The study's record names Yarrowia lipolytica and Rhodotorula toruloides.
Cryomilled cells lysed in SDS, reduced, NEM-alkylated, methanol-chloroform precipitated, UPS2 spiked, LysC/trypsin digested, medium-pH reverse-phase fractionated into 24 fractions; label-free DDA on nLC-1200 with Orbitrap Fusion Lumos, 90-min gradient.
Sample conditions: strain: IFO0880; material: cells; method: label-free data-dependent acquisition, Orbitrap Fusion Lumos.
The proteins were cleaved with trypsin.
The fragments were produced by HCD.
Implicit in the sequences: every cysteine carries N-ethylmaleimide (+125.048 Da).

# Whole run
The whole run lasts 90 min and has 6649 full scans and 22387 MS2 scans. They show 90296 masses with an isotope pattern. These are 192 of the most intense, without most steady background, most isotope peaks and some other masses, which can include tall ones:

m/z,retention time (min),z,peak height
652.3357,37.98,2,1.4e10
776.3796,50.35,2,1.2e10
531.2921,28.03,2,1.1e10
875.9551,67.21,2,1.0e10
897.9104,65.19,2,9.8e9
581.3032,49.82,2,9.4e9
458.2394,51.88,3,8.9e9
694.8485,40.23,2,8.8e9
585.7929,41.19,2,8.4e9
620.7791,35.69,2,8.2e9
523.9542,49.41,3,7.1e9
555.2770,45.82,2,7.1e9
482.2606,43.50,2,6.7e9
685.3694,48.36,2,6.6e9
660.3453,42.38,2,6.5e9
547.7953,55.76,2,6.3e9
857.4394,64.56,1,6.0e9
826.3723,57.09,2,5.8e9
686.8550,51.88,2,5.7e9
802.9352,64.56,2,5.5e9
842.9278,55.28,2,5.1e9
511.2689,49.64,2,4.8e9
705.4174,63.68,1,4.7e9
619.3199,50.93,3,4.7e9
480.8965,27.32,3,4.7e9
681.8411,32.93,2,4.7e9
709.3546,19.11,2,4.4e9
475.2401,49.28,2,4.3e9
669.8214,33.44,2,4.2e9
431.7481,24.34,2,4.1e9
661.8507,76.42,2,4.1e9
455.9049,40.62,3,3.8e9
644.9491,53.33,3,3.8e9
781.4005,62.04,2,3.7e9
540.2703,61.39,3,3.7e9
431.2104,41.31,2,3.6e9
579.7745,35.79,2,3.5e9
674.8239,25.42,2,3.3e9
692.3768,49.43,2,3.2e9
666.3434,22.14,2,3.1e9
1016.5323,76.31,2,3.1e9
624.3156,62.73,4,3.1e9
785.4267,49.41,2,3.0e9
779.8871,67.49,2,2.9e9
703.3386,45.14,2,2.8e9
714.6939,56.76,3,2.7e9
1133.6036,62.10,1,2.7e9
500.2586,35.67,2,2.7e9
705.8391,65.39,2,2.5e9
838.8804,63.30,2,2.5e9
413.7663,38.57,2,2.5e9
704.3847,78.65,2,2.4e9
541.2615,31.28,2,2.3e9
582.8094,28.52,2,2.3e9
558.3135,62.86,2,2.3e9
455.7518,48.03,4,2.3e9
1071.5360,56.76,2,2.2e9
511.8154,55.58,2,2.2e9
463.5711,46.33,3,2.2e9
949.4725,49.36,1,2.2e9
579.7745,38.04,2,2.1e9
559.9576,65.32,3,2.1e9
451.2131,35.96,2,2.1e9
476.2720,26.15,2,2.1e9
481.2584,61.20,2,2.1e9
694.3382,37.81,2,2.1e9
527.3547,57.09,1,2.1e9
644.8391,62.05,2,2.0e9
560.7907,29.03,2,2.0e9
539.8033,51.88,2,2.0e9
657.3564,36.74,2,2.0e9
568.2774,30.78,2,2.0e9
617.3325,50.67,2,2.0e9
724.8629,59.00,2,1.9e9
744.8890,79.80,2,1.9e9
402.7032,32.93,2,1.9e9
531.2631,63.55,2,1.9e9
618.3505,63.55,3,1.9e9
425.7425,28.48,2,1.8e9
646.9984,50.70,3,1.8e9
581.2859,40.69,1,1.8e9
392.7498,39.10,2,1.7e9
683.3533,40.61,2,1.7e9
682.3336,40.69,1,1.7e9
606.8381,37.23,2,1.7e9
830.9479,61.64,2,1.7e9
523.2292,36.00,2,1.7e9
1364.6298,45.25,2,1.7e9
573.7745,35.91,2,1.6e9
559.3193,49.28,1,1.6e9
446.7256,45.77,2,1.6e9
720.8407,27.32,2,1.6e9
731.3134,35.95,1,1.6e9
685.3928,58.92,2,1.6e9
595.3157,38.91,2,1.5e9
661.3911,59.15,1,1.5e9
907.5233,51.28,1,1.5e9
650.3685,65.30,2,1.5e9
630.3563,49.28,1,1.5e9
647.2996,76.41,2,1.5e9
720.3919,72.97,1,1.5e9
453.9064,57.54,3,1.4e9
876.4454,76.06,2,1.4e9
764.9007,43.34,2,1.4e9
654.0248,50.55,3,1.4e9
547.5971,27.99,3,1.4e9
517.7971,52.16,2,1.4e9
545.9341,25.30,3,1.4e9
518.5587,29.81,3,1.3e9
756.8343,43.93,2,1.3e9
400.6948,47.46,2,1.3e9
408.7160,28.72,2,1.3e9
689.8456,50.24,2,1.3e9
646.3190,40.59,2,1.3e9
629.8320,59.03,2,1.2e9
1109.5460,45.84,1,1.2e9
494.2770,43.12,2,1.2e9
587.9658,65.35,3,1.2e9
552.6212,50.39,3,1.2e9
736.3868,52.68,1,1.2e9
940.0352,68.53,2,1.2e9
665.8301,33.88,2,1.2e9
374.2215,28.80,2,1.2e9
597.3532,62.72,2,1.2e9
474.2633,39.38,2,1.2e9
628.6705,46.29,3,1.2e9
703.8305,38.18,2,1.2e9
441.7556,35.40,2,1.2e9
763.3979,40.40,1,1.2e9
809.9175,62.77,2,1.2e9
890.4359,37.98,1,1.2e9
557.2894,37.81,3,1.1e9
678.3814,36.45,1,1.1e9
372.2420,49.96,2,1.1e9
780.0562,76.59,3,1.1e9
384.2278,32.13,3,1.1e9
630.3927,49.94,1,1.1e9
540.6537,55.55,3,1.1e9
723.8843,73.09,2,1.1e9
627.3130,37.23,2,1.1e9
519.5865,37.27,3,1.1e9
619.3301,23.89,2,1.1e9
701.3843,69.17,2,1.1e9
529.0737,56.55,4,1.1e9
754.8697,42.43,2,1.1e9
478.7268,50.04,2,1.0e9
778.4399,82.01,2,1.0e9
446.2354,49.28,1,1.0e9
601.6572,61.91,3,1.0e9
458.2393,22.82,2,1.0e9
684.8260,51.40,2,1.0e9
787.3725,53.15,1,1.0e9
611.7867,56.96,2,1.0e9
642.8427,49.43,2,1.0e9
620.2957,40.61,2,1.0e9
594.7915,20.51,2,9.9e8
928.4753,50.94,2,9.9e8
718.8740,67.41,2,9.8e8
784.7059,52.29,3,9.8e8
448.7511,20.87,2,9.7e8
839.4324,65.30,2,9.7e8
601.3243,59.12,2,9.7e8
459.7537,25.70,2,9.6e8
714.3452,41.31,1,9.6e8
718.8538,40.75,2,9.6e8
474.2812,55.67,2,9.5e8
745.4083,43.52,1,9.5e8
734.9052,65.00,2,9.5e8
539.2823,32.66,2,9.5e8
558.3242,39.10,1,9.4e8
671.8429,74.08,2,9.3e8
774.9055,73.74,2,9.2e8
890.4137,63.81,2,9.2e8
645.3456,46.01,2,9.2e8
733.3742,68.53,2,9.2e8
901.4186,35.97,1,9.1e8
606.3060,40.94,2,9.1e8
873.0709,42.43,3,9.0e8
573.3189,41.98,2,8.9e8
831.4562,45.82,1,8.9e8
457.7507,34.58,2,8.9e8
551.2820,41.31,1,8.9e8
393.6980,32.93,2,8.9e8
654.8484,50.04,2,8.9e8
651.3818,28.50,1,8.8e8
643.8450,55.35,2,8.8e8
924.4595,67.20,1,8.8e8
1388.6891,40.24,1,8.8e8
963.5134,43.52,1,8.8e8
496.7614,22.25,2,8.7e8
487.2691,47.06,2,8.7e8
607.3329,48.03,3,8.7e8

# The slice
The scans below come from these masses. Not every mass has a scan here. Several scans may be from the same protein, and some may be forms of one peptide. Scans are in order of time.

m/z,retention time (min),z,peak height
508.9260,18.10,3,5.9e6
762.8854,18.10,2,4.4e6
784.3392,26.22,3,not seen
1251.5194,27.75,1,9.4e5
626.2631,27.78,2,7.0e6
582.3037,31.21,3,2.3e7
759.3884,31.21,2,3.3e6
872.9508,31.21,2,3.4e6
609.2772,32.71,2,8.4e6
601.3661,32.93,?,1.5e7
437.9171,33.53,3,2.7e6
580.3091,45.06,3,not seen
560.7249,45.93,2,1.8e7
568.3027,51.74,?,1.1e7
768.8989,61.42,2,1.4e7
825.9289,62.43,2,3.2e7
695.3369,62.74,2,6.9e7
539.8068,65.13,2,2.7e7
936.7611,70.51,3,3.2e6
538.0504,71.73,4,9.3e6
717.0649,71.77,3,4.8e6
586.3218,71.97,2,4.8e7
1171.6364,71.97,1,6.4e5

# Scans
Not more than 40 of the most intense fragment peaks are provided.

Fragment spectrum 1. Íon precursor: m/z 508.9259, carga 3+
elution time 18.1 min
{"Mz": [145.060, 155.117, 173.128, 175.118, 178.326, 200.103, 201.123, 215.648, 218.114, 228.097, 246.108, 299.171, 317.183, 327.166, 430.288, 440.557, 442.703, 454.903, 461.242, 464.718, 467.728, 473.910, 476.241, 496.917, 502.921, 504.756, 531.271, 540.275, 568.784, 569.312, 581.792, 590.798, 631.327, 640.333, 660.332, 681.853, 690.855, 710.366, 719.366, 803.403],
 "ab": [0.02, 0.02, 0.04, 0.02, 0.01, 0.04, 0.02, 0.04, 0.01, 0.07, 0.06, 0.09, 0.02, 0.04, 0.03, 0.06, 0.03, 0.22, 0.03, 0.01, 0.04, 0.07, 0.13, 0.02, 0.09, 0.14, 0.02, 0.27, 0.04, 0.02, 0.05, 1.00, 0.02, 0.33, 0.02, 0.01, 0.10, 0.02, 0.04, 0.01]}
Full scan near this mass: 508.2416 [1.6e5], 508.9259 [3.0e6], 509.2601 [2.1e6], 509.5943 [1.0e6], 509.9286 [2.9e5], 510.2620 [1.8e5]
Sequence: SGTVTASTSSTDVRR
Confidence: 0.99
From: BY PROTMAP: gi|342318924|gb|EGU10880.1| Proteophosphoglycan ppg4 [Rhodotorula glutinis ATCC 204091] (FGENESH: predicted gene_15.235, A0A0K3CQ17)
Peak annotations: y11^2 at 590.80, y12^2 at 640.33, y10^2 at 540.28, y9^2 at 504.76, y13^2 at 690.86, precursor-18^3 at 502.92, b3-18 at 228.10, b3 at 246.11, y11-18^2 at 581.79, b4-18 at 327.17, y14^2 at 719.37, internal TV-28 at 173.13, y3^2 at 215.65, y8^2 at 461.24, y3 at 430.29, y1 at 175.12, b2 at 145.06, internal TV at 201.12, y14-18^2 at 710.37, y12-18^2 at 631.33, y10-18^2 at 531.27, a3 at 218.11, y7-17 at 803.40, y13-18^2 at 681.85

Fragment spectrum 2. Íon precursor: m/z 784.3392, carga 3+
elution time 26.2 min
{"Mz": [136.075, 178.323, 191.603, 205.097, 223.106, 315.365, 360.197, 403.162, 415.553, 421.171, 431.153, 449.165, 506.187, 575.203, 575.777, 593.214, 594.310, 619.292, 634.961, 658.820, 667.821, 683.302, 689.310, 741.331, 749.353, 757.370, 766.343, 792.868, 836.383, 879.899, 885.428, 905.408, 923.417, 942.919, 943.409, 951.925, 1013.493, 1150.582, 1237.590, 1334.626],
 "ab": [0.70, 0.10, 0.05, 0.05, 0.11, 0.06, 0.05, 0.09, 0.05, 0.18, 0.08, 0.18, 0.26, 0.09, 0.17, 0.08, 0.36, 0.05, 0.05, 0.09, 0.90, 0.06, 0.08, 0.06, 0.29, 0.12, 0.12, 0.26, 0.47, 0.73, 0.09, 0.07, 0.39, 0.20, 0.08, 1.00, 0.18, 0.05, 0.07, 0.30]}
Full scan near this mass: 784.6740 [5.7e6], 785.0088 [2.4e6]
Sequence: [-17.0265]-QSSYGSSSSYPSHQQYPHGQR
Confidence: 0.99
From: BY PROTMAP: gi|472586536|gb|EMS24055.1| ATP-dependent DNA helicase Hrp3 [Rhodosporidium toruloides NP11] gi|647397939|emb|CDR41387.1| RHTO0S06e01398g1_1 [Rhodosporidium toruloides] (FGENESH: predicted gene_2.58, A0A0K3C841)
Peak annotations: y17^2 at 951.93, y11^2 at 667.82, y15^2 at 879.90, Y immonium at 136.08, y14^2 at 836.38, y16^2 at 923.42, y5 at 594.31, y11 at 1334.63, y12^2 at 749.35, b5 at 506.19, y13^2 at 792.87, y17-18^2 at 942.92, y8 at 1013.49, a4 at 421.17, b4 at 449.17, y9^2 at 575.78, y6 at 757.37, y7 at 885.43, y11-18^2 at 658.82, b6-18 at 575.20, y18^3 at 689.31, b6 at 593.21, b4-18 at 431.15, y17-17^2 at 943.41, y10 at 1237.59, internal PSHQQY at 741.33, y3 at 360.20, y10^2 at 619.29

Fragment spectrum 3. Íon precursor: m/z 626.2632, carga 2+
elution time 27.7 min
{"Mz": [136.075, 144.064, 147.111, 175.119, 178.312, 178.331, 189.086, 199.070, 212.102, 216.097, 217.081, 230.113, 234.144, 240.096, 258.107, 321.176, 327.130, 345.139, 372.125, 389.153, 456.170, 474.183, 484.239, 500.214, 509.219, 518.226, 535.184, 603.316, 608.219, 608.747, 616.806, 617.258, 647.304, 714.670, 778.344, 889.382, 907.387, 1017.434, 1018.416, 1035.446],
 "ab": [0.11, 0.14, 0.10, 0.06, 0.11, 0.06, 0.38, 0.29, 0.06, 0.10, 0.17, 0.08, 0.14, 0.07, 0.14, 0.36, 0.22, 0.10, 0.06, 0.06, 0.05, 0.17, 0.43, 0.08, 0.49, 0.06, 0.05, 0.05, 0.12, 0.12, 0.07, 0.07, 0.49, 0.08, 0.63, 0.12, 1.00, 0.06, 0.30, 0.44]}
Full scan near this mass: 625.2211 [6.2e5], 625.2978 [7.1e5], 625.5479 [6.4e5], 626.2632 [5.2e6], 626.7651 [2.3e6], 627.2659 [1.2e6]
Sequence: DTQEMYYSSK
Confidence: 0.99
From: DNA 3'-5' helicase (FGENESH: predicted gene_2.356, A0A0K3CDU2)
Peak annotations: y7 at 907.39, y6 at 778.34, y5 at 647.30, y8-18^2 at 509.22, y8 at 1035.45, y4 at 484.24, a2 at 189.09, y3 at 321.18, y8-17 at 1018.42, b2-18 at 199.07, b3-18 at 327.13, b2 at 217.08, b4 at 474.18, internal QE at 258.11, y2 at 234.14, y7-18 at 889.38, Y immonium at 136.08, y1 at 147.11, b3 at 345.14, internal TQ at 230.11, internal QE-18 at 240.10, precursor-18^2 at 617.26, internal TQ-18 at 212.10, y8^2 at 518.23, y8-18 at 1017.43, b4-18 at 456.17

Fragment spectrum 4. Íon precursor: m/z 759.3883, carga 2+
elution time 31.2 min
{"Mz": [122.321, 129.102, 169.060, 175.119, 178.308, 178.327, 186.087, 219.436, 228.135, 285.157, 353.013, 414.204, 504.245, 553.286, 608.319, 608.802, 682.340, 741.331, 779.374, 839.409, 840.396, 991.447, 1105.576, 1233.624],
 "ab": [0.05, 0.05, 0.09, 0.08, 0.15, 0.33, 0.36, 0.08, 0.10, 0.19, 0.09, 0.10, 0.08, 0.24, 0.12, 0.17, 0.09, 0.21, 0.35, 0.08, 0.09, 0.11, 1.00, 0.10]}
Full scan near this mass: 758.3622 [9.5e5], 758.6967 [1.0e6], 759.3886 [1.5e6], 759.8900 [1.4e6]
Sequence: GQVQPTKPENYTR
Confidence: 0.90
From: BY PROTMAP: gi|472586536|gb|EMS24055.1| ATP-dependent DNA helicase Hrp3 [Rhodosporidium toruloides NP11] gi|647397939|emb|CDR41387.1| RHTO0S06e01398g1_1 [Rhodosporidium toruloides] (FGENESH: predicted gene_2.58, A0A0K3C841)
Peak annotations: y9 at 1105.58, b2 at 186.09, y6 at 779.37, y9^2 at 553.29, b3 at 285.16, y10-17^2 at 608.80, y10-18^2 at 608.32, y10 at 1233.62, internal QV at 228.14, b2-17 at 169.06, y1 at 175.12

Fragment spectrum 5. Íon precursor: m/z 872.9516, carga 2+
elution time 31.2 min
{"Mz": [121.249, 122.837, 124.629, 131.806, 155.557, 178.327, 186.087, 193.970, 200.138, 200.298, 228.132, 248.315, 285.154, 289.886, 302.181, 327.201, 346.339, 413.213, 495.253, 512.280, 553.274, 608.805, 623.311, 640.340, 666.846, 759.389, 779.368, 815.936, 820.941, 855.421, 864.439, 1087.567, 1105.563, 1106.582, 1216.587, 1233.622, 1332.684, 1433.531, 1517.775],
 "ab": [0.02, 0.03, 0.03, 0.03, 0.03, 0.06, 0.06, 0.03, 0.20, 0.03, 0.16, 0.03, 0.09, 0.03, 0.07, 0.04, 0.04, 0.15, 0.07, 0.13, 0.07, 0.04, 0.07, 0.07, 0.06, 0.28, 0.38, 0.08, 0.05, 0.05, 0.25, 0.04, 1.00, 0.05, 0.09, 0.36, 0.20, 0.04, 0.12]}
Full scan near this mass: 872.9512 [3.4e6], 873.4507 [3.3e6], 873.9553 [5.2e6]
Relative to scan 4, the neutral mass is about 227.13 Da heavier. The two peak together, so the shorter may have broken off the longer in the ion source. Shared peaks include that scan's y6, y9 and y10. Moved by the same mass, divided by the ion's charge: scan 4's b2 to 413.21 (b4 here), b3 to 512.28 (b5 here), y9^2 to 666.85 (y11^2 here).
Sequence: NIGQVQPTKPENYTR
Confidence: 0.99
From: BY PROTMAP: gi|472586536|gb|EMS24055.1| ATP-dependent DNA helicase Hrp3 [Rhodosporidium toruloides NP11] gi|647397939|emb|CDR41387.1| RHTO0S06e01398g1_1 [Rhodosporidium toruloides] (FGENESH: predicted gene_2.58, A0A0K3C841)
Peak annotations: y9 at 1105.56, y6 at 779.37, y10 at 1233.62, y13^2 at 759.39, precursor-17^2 at 864.44, a2 at 200.14, y11 at 1332.68, b2 at 228.13, b4 at 413.21, b5 at 512.28, y13 at 1517.78, y10-17 at 1216.59, b3 at 285.15, y14^2 at 815.94, y4 at 553.27, b5-17 at 495.25, b6-17 at 623.31, b6 at 640.34, internal GQ at 186.09, y11^2 at 666.85, y10-17^2 at 608.81, internal PTK at 327.20, y9-18 at 1087.57

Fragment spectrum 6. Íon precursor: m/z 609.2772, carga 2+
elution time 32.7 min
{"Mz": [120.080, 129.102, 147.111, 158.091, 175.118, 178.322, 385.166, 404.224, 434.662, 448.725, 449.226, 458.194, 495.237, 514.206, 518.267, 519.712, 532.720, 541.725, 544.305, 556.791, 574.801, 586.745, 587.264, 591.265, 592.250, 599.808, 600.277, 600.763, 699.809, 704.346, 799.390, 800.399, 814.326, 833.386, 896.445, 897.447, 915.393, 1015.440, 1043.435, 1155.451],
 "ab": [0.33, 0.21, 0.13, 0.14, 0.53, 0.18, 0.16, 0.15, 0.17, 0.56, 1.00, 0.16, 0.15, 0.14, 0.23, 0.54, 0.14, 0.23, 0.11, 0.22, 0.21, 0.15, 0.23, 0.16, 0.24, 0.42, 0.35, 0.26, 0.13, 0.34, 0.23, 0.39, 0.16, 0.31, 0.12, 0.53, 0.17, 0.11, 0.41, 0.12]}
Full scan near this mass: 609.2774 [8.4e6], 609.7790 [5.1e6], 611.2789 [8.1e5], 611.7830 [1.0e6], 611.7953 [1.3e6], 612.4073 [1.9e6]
Sequence: CREWNTQR
Confidence: 0.99
From: Uncharacterized protein (FGENESH: predicted gene_6.292, A0A0K3CCM3)
Peak annotations: y1 at 175.12, b7 at 1043.44, precursor-18^2 at 600.28, y5 at 704.35, y6 at 833.39, precursor-17^2 at 600.76, y4 at 518.27, b6^2 at 458.19, b5 at 814.33, b2 at 385.17, y3 at 404.22, b3 at 514.21, y1-17 at 158.09, a7 at 1015.44

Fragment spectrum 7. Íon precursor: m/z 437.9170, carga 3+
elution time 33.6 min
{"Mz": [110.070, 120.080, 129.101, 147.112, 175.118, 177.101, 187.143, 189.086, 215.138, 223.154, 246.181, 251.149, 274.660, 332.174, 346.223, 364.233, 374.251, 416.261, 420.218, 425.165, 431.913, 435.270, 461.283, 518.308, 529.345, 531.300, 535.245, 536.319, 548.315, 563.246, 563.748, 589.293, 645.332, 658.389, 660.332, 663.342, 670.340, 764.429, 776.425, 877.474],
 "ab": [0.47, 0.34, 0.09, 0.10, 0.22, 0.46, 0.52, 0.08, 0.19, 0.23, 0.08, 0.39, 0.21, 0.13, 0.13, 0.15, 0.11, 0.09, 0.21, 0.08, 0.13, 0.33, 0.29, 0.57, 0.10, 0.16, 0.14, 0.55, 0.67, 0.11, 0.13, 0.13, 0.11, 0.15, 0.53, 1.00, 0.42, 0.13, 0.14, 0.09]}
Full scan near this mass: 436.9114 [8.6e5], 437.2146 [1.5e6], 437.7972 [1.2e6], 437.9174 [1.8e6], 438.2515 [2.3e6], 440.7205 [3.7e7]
Sequence: HLLATLDSSARK
Confidence: 0.99
From: Sensitive to high expression protein 9, mitochondrial (AAT19DRAFT_8694, A0A2T0AHZ4)
Peak annotations: y6 at 663.34, y5 at 548.32, b5-18 at 518.31, b5 at 536.32, internal TL-28 at 187.14, H immonium at 110.07, b2 at 251.15, b4 at 435.27, y4 at 461.28, a2 at 223.15, y5^2 at 274.66, internal TL at 215.14, y10^2 at 531.30, b3 at 364.23, y7 at 776.43, b7 at 764.43, y6^2 at 332.17, b3-18 at 346.22, precursor-18^3 at 431.91, y6-18 at 645.33, y3 at 374.25, y1 at 147.11, y1-18 at 129.10, y8 at 877.47

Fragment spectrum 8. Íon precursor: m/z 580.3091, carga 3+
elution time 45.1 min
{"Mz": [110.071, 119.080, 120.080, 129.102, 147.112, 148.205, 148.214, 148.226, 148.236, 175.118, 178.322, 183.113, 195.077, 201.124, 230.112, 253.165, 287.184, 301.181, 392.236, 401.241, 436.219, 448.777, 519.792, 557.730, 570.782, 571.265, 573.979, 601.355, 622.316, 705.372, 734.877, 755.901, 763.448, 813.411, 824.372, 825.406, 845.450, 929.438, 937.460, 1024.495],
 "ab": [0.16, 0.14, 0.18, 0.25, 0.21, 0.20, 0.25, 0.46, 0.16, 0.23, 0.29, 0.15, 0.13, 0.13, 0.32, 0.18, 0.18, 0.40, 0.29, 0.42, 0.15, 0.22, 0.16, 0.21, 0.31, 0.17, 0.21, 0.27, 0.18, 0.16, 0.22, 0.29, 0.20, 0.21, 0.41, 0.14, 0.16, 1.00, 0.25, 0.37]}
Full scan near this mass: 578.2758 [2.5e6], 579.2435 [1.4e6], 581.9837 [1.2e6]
Sequence: IRPPHISLSDSVSSSR as its M+1 isotope
Confidence: 0.90
From: DNA 3'-5' helicase (FGENESH: predicted gene_2.356, A0A0K3CDU2)
Peak annotations: b7^2 at 401.24, y8 at 824.37, b5^2 at 301.18, y10 at 1024.50, b7-18^2 at 392.24, b5 at 601.36, y9 at 937.46, y1 at 175.12, b8-18^2 at 448.78, y14^2 at 734.88, precursor-18^3 at 573.98, y6 at 622.32, b2-17 at 253.17, H immonium at 110.07, y4 at 436.22

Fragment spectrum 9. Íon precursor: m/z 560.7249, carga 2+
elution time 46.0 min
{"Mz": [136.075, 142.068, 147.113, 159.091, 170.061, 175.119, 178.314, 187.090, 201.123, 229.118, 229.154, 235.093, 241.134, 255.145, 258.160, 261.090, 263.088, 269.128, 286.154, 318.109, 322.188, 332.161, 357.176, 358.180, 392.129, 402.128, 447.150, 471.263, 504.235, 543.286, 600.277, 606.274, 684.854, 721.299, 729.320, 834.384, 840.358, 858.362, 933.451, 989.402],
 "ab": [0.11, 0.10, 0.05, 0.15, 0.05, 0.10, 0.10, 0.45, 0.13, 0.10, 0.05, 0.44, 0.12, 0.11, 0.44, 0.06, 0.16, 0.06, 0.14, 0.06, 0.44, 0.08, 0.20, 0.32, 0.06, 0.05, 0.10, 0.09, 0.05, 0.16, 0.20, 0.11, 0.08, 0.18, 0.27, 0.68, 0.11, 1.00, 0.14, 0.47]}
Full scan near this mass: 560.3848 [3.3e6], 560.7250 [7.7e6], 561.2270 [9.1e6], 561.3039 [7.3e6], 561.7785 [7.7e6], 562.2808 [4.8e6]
Sequence: MMEEYDFR
Confidence: 0.99
From: DNA 3'-5' helicase (FGENESH: predicted gene_2.356, A0A0K3CDU2)
Peak annotations: y6 at 858.36, y7 at 989.40, y2 at 322.19, a2 at 235.09, y5 at 729.32, y4 at 600.28, b2 at 263.09, y6-18 at 840.36, Y immonium at 136.08, y1 at 175.12, b3 at 392.13, internal ME at 261.09

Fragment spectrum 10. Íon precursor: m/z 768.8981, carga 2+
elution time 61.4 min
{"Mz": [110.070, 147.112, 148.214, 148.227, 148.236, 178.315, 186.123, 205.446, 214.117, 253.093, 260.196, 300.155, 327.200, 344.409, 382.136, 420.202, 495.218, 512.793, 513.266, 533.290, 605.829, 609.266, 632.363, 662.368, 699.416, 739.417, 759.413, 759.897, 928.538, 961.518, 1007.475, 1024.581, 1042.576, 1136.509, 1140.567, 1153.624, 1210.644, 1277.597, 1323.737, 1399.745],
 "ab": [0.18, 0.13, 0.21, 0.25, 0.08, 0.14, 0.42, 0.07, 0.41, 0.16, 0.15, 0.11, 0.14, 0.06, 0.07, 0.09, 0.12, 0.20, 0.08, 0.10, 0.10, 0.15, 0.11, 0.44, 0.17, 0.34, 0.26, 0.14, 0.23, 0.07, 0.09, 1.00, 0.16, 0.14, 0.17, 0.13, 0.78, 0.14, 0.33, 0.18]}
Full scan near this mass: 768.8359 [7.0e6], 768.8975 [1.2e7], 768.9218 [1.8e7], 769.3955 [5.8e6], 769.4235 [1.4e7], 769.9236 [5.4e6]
Sequence: HDEINPTLEIDLK
Confidence: 0.99
From: DNA 3'-5' helicase (FGENESH: predicted gene_2.356, A0A0K3CDU2)
Peak annotations: y8 at 928.54, y9-18^2 at 512.79, H immonium at 110.07, y12 at 1399.75, b2 at 253.09, y9 at 1042.58, b5 at 609.27, y2 at 260.20, precursor-18^2 at 759.90, b11 at 1277.60, y1 at 147.11, b4 at 495.22, b3 at 382.14

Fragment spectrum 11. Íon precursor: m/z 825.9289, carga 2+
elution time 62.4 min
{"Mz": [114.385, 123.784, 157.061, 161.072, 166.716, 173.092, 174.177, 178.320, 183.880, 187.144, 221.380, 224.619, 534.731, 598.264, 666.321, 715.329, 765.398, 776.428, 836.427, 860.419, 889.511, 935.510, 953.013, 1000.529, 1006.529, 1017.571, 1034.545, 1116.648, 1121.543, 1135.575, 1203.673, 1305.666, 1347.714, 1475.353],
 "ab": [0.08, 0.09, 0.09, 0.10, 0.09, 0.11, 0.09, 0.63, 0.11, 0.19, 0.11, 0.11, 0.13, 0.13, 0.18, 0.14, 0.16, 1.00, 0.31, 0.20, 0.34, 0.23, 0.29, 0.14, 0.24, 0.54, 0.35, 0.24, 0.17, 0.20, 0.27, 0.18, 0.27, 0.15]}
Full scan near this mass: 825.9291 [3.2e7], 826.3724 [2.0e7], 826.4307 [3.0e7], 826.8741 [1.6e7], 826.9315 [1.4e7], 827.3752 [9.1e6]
Sequence: TAMGSSVQLPAYNLAK
Confidence: 0.90
From: BY PROTMAP: gi|647396241|emb|CDR38265.1| RHTO0S03e07118g1_1 [Rhodosporidium toruloides] (FGENESH: predicted gene_1.574, A0A0K3C7A7)
Peak annotations: y7 at 776.43, y9 at 1017.57, y8 at 889.51, y13 at 1347.71, y11 at 1203.67, y10 at 1116.65, b2 at 173.09
Probably co-isolated: TNEGLEAVAVTGGEFR [z=2] - y6 at 666.32, b7 at 715.33, y8 at 836.43, y10 at 1006.53, y11 at 1135.58

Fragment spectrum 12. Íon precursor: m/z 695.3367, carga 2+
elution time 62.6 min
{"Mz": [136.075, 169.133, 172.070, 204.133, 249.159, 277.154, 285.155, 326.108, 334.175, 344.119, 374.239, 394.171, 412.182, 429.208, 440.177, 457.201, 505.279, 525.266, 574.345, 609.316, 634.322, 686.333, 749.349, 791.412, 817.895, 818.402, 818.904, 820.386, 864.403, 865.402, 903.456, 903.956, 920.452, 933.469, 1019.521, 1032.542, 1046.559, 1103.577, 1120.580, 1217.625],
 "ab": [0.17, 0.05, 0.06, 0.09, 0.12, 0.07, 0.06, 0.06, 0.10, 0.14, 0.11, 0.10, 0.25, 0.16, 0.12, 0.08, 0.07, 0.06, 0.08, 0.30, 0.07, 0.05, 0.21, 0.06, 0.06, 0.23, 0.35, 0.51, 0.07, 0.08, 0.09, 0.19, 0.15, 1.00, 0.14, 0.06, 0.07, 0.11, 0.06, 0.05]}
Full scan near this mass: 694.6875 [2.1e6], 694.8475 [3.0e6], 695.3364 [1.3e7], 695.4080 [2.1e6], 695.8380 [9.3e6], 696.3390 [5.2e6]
Sequence: GDNGILADEMGLGK
Confidence: 0.99
From: BY PROTMAP: gi|472586536|gb|EMS24055.1| ATP-dependent DNA helicase Hrp3 [Rhodosporidium toruloides NP11] gi|647397939|emb|CDR41387.1| RHTO0S06e01398g1_1 [Rhodosporidium toruloides] (FGENESH: predicted gene_2.58, A0A0K3C841)
Peak annotations: y9 at 933.47, y8 at 820.39, y12^2 at 609.32, y7 at 749.35, a5 at 429.21, b4 at 344.12, b5-17 at 440.18, y11 at 1103.58, y4 at 374.24, y2 at 204.13, b5 at 457.20, y10 at 1046.56, y5 at 505.28, y6 at 634.32, internal NGI at 285.16, b4-18 at 326.11, internal NG at 172.07, y12 at 1217.63, precursor-18^2 at 686.33

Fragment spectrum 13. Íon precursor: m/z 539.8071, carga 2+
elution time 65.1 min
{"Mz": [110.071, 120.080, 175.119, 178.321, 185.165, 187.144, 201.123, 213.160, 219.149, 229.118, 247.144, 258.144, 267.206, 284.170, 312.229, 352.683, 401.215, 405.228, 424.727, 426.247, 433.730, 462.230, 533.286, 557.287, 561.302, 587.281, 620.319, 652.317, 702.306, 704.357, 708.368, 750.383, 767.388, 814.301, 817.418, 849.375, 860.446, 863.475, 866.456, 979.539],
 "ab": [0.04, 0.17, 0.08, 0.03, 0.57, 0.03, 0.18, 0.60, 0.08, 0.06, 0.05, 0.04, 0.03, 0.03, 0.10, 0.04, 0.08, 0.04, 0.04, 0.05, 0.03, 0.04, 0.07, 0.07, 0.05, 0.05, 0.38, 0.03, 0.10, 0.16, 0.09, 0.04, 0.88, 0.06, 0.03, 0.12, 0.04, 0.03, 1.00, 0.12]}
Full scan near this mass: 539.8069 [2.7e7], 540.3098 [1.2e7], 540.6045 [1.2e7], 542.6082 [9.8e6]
Sequence: VLVFSQMVR
Confidence: 0.99
From: BY PROTMAP: gi|472586536|gb|EMS24055.1| ATP-dependent DNA helicase Hrp3 [Rhodosporidium toruloides NP11] gi|647397939|emb|CDR41387.1| RHTO0S06e01398g1_1 [Rhodosporidium toruloides] (FGENESH: predicted gene_2.58, A0A0K3C841)
Peak annotations: y7 at 866.46, y6 at 767.39, b2 at 213.16, a2 at 185.17, y5 at 620.32, F immonium at 120.08, y8 at 979.54, b3 at 312.23, internal VF-28 at 219.15, y1 at 175.12, y4 at 533.29, internal VF at 247.14, y7-18^2 at 424.73, y3 at 405.23, y7^2 at 433.73

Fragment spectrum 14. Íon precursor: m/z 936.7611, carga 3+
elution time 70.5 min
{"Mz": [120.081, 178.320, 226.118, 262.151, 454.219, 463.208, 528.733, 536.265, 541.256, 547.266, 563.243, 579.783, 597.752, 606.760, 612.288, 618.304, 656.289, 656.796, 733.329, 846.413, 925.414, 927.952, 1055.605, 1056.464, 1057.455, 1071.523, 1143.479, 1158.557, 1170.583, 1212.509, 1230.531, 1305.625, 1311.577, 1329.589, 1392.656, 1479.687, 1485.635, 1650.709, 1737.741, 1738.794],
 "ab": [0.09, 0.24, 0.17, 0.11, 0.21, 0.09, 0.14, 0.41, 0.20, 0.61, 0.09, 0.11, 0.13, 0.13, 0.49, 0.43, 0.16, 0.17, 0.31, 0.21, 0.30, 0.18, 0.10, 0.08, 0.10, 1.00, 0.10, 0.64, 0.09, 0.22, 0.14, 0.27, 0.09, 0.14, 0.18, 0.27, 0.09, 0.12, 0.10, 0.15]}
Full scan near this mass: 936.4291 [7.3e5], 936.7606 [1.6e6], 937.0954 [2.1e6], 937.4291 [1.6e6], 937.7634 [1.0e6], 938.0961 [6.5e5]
Sequence: HAGAGFAPSEMSSVSSFSPQLDAPGMSR
Confidence: 0.99
From: TEA/ATTS domain family-domain containing protein (AAT19DRAFT_15472, A0A2T0A7D1)
Peak annotations: y10 at 1071.52, y11 at 1158.56, y5 at 547.27, b7 at 612.29, y6 at 618.30, y10^2 at 536.27, y7 at 733.33, b10 at 925.41, y12 at 1305.63, y14 at 1479.69, b13-18 at 1212.51, y8 at 846.41, b6 at 541.26, y13 at 1392.66, b14-18^2 M+1 at 656.80, internal PQ at 226.12, b14-18^2 at 656.29, b14 at 1329.59, b13 at 1230.53, b11^2 at 528.73, b13-18^2 at 606.76, b17 at 1650.71, y2 at 262.15, y11^2 at 579.78, b12 at 1143.48, b18 at 1737.74, b12-18^2 at 563.24, b16-18 at 1485.64, F immonium at 120.08, b14-18 at 1311.58, b10^2 at 463.21, b11 at 1056.46

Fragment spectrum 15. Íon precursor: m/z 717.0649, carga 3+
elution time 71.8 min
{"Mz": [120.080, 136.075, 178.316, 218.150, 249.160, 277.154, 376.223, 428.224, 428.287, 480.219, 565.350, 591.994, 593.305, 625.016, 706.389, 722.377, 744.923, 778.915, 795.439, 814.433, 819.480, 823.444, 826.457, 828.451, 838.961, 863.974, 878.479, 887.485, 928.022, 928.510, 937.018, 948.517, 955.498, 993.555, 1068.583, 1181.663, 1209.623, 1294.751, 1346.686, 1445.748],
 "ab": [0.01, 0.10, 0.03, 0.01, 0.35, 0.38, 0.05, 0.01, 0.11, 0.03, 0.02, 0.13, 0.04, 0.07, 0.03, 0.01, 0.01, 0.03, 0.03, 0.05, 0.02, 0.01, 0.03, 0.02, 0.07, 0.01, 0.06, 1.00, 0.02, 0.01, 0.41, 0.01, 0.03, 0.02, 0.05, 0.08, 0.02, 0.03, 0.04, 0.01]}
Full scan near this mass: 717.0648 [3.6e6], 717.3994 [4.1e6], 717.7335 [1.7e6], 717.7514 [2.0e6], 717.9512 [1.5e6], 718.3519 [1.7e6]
Sequence: YIVPSTGHIILENFHPLAK
Confidence: 0.99
From: DNA 3'-5' helicase (FGENESH: predicted gene_2.356, A0A0K3CDU2)
Peak annotations: y16^2 at 887.49, y17^2 at 937.02, b2 at 277.15, a2 at 249.16, y16^3 at 591.99, y4 at 428.29, Y immonium at 136.08, y10 at 1181.66, y17^3 at 625.02, y15^2 at 838.96, y16-18^2 at 878.48, b3 at 376.22, y9 at 1068.58, internal PSTGHI at 593.31, y11 at 1294.75, y8 at 955.50, y7 at 826.46, y14^2 at 795.44, internal PSTGH at 480.22, y17-18^2 at 928.02, y18^2 at 993.56, y5 at 565.35, y17-17^2 at 928.51, F immonium at 120.08, y13^2 at 744.92, b8^2 at 428.22, y2 at 218.15

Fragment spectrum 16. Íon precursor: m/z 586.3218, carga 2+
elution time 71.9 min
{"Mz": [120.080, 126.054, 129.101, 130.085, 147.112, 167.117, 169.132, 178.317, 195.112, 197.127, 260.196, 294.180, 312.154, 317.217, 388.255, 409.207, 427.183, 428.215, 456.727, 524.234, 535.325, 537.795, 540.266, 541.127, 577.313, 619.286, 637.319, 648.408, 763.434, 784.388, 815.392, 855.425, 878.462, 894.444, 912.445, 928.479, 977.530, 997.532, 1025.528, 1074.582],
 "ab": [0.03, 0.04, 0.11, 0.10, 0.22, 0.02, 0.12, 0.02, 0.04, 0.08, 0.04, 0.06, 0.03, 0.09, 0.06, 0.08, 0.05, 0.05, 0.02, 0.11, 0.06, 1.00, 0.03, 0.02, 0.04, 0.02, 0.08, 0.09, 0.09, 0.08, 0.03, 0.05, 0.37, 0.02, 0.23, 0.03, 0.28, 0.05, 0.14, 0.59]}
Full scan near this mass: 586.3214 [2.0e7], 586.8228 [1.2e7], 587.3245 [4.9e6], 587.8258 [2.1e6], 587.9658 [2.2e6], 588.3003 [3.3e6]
Sequence: PPVDDIFAGIK
Confidence: 0.99
From: BY PROTMAP: gi|647397974|emb|CDR41467.1| RHTO0S06e02124g1_1 [Rhodosporidium toruloides] (FGENESH: predicted gene_2.88, A0A0K3C870)
Peak annotations: y10^2 at 537.80, y10 at 1074.58, y8 at 878.46, y9 at 977.53, b9 at 912.45, y1 at 147.11, b10 at 1025.53, internal PV-28 at 169.13, b5 at 524.23, y1-18 at 129.10, y1-17 at 130.09, y6 at 648.41, y3 at 317.22, y7 at 763.43, internal PV at 197.13, b7 at 784.39, b4 at 409.21, b6 at 637.32, y5 at 535.33, y4 at 388.26, b3 at 294.18, a10 at 997.53, b8 at 855.43, internal PVDD at 427.18, y2 at 260.20, precursor-18^2 at 577.31, b2 at 195.11, F immonium at 120.08, internal PVD at 312.15, internal PVDDI at 540.27, a2 at 167.12

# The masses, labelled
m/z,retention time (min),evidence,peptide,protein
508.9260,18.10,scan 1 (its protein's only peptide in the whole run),SGTVTASTSSTDVRR,BY PROTMAP: gi|342318924|gb|EGU10880.1| Proteophosphoglycan ppg4 [Rhodotorula glutinis ATCC 204091] (A0A0K3CQ17) (rests on one peptide)
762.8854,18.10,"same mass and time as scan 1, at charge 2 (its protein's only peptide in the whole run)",SGTVTASTSSTDVRR,BY PROTMAP: gi|342318924|gb|EGU10880.1| Proteophosphoglycan ppg4 [Rhodotorula glutinis ATCC 204091] (A0A0K3CQ17) (rests on one peptide)
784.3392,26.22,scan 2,[-17.0265]-QSSYGSSSSYPSHQQYPHGQR,BY PROTMAP: gi|472586536|gb|EMS24055.1| ATP-dependent DNA helicase Hrp3 [Rhodosporidium toruloides NP11] gi|647397939|emb|CDR41387.1| RHTO0S06e01398g1_1 [Rhodosporidium toruloides] (A0A0K3C841)
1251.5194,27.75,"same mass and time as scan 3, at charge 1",DTQEMYYSSK,DNA 3'-5' helicase (A0A0K3CDU2)
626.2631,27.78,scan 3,DTQEMYYSSK,DNA 3'-5' helicase (A0A0K3CDU2)
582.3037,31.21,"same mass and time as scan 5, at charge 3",NIGQVQPTKPENYTR,BY PROTMAP: gi|472586536|gb|EMS24055.1| ATP-dependent DNA helicase Hrp3 [Rhodosporidium toruloides NP11] gi|647397939|emb|CDR41387.1| RHTO0S06e01398g1_1 [Rhodosporidium toruloides] (A0A0K3C841)
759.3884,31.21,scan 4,GQVQPTKPENYTR,BY PROTMAP: gi|472586536|gb|EMS24055.1| ATP-dependent DNA helicase Hrp3 [Rhodosporidium toruloides NP11] gi|647397939|emb|CDR41387.1| RHTO0S06e01398g1_1 [Rhodosporidium toruloides] (A0A0K3C841)
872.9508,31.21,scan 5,NIGQVQPTKPENYTR,BY PROTMAP: gi|472586536|gb|EMS24055.1| ATP-dependent DNA helicase Hrp3 [Rhodosporidium toruloides NP11] gi|647397939|emb|CDR41387.1| RHTO0S06e01398g1_1 [Rhodosporidium toruloides] (A0A0K3C841)
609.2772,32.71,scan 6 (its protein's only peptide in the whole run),CREWNTQR,Uncharacterized protein (A0A0K3CCM3) (rests on one peptide)
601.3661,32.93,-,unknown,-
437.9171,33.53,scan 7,HLLATLDSSARK,"Sensitive to high expression protein 9, mitochondrial (A0A2T0AHZ4)"
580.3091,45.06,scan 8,IRPPHISLSDSVSSSR as its M+1 isotope,DNA 3'-5' helicase (A0A0K3CDU2)
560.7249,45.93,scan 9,MMEEYDFR,DNA 3'-5' helicase (A0A0K3CDU2)
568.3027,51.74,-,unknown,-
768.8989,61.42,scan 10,HDEINPTLEIDLK,DNA 3'-5' helicase (A0A0K3CDU2)
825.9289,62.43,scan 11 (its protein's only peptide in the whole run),TAMGSSVQLPAYNLAK,BY PROTMAP: gi|647396241|emb|CDR38265.1| RHTO0S03e07118g1_1 [Rhodosporidium toruloides] (A0A0K3C7A7) (rests on one peptide)
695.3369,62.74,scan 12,GDNGILADEMGLGK,BY PROTMAP: gi|472586536|gb|EMS24055.1| ATP-dependent DNA helicase Hrp3 [Rhodosporidium toruloides NP11] gi|647397939|emb|CDR41387.1| RHTO0S06e01398g1_1 [Rhodosporidium toruloides] (A0A0K3C841)
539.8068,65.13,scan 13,VLVFSQMVR,BY PROTMAP: gi|472586536|gb|EMS24055.1| ATP-dependent DNA helicase Hrp3 [Rhodosporidium toruloides NP11] gi|647397939|emb|CDR41387.1| RHTO0S06e01398g1_1 [Rhodosporidium toruloides] (A0A0K3C841)
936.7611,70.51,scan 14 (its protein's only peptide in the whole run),HAGAGFAPSEMSSVSSFSPQLDAPGMSR,TEA/ATTS domain family-domain containing protein (A0A2T0A7D1) (rests on one peptide)
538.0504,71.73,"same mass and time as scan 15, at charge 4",YIVPSTGHIILENFHPLAK,DNA 3'-5' helicase (A0A0K3CDU2)
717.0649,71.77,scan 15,YIVPSTGHIILENFHPLAK,DNA 3'-5' helicase (A0A0K3CDU2)
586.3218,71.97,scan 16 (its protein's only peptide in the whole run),PPVDDIFAGIK,BY PROTMAP: gi|647397974|emb|CDR41467.1| RHTO0S06e02124g1_1 [Rhodosporidium toruloides] (A0A0K3C870) (rests on one peptide)
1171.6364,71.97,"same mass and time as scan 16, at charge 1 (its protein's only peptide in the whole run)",PPVDDIFAGIK,BY PROTMAP: gi|647397974|emb|CDR41467.1| RHTO0S06e02124g1_1 [Rhodosporidium toruloides] (A0A0K3C870) (rests on one peptide)

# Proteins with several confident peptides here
- Scans 2, 4, 5, 12 and 13: 5 peptides of BY PROTMAP: gi|472586536|gb|EMS24055.1| ATP-dependent DNA helicase Hrp3 [Rhodosporidium toruloides NP11] gi|647397939|emb|CDR41387.1| RHTO0S06e01398g1_1 [Rhodosporidium toruloides] (FGENESH: predicted gene_2.58, A0A0K3C841). These scans cover residues 526-539, 828-836, 967-981 and 1616-1636 of its 1636 residues.
- Scans 3, 8, 9, 10 and 15: 5 peptides of DNA 3'-5' helicase (FGENESH: predicted gene_2.356, A0A0K3CDU2). These scans cover residues 232-250, 465-485, 840-849 and 1349-1364 of its 1800 residues.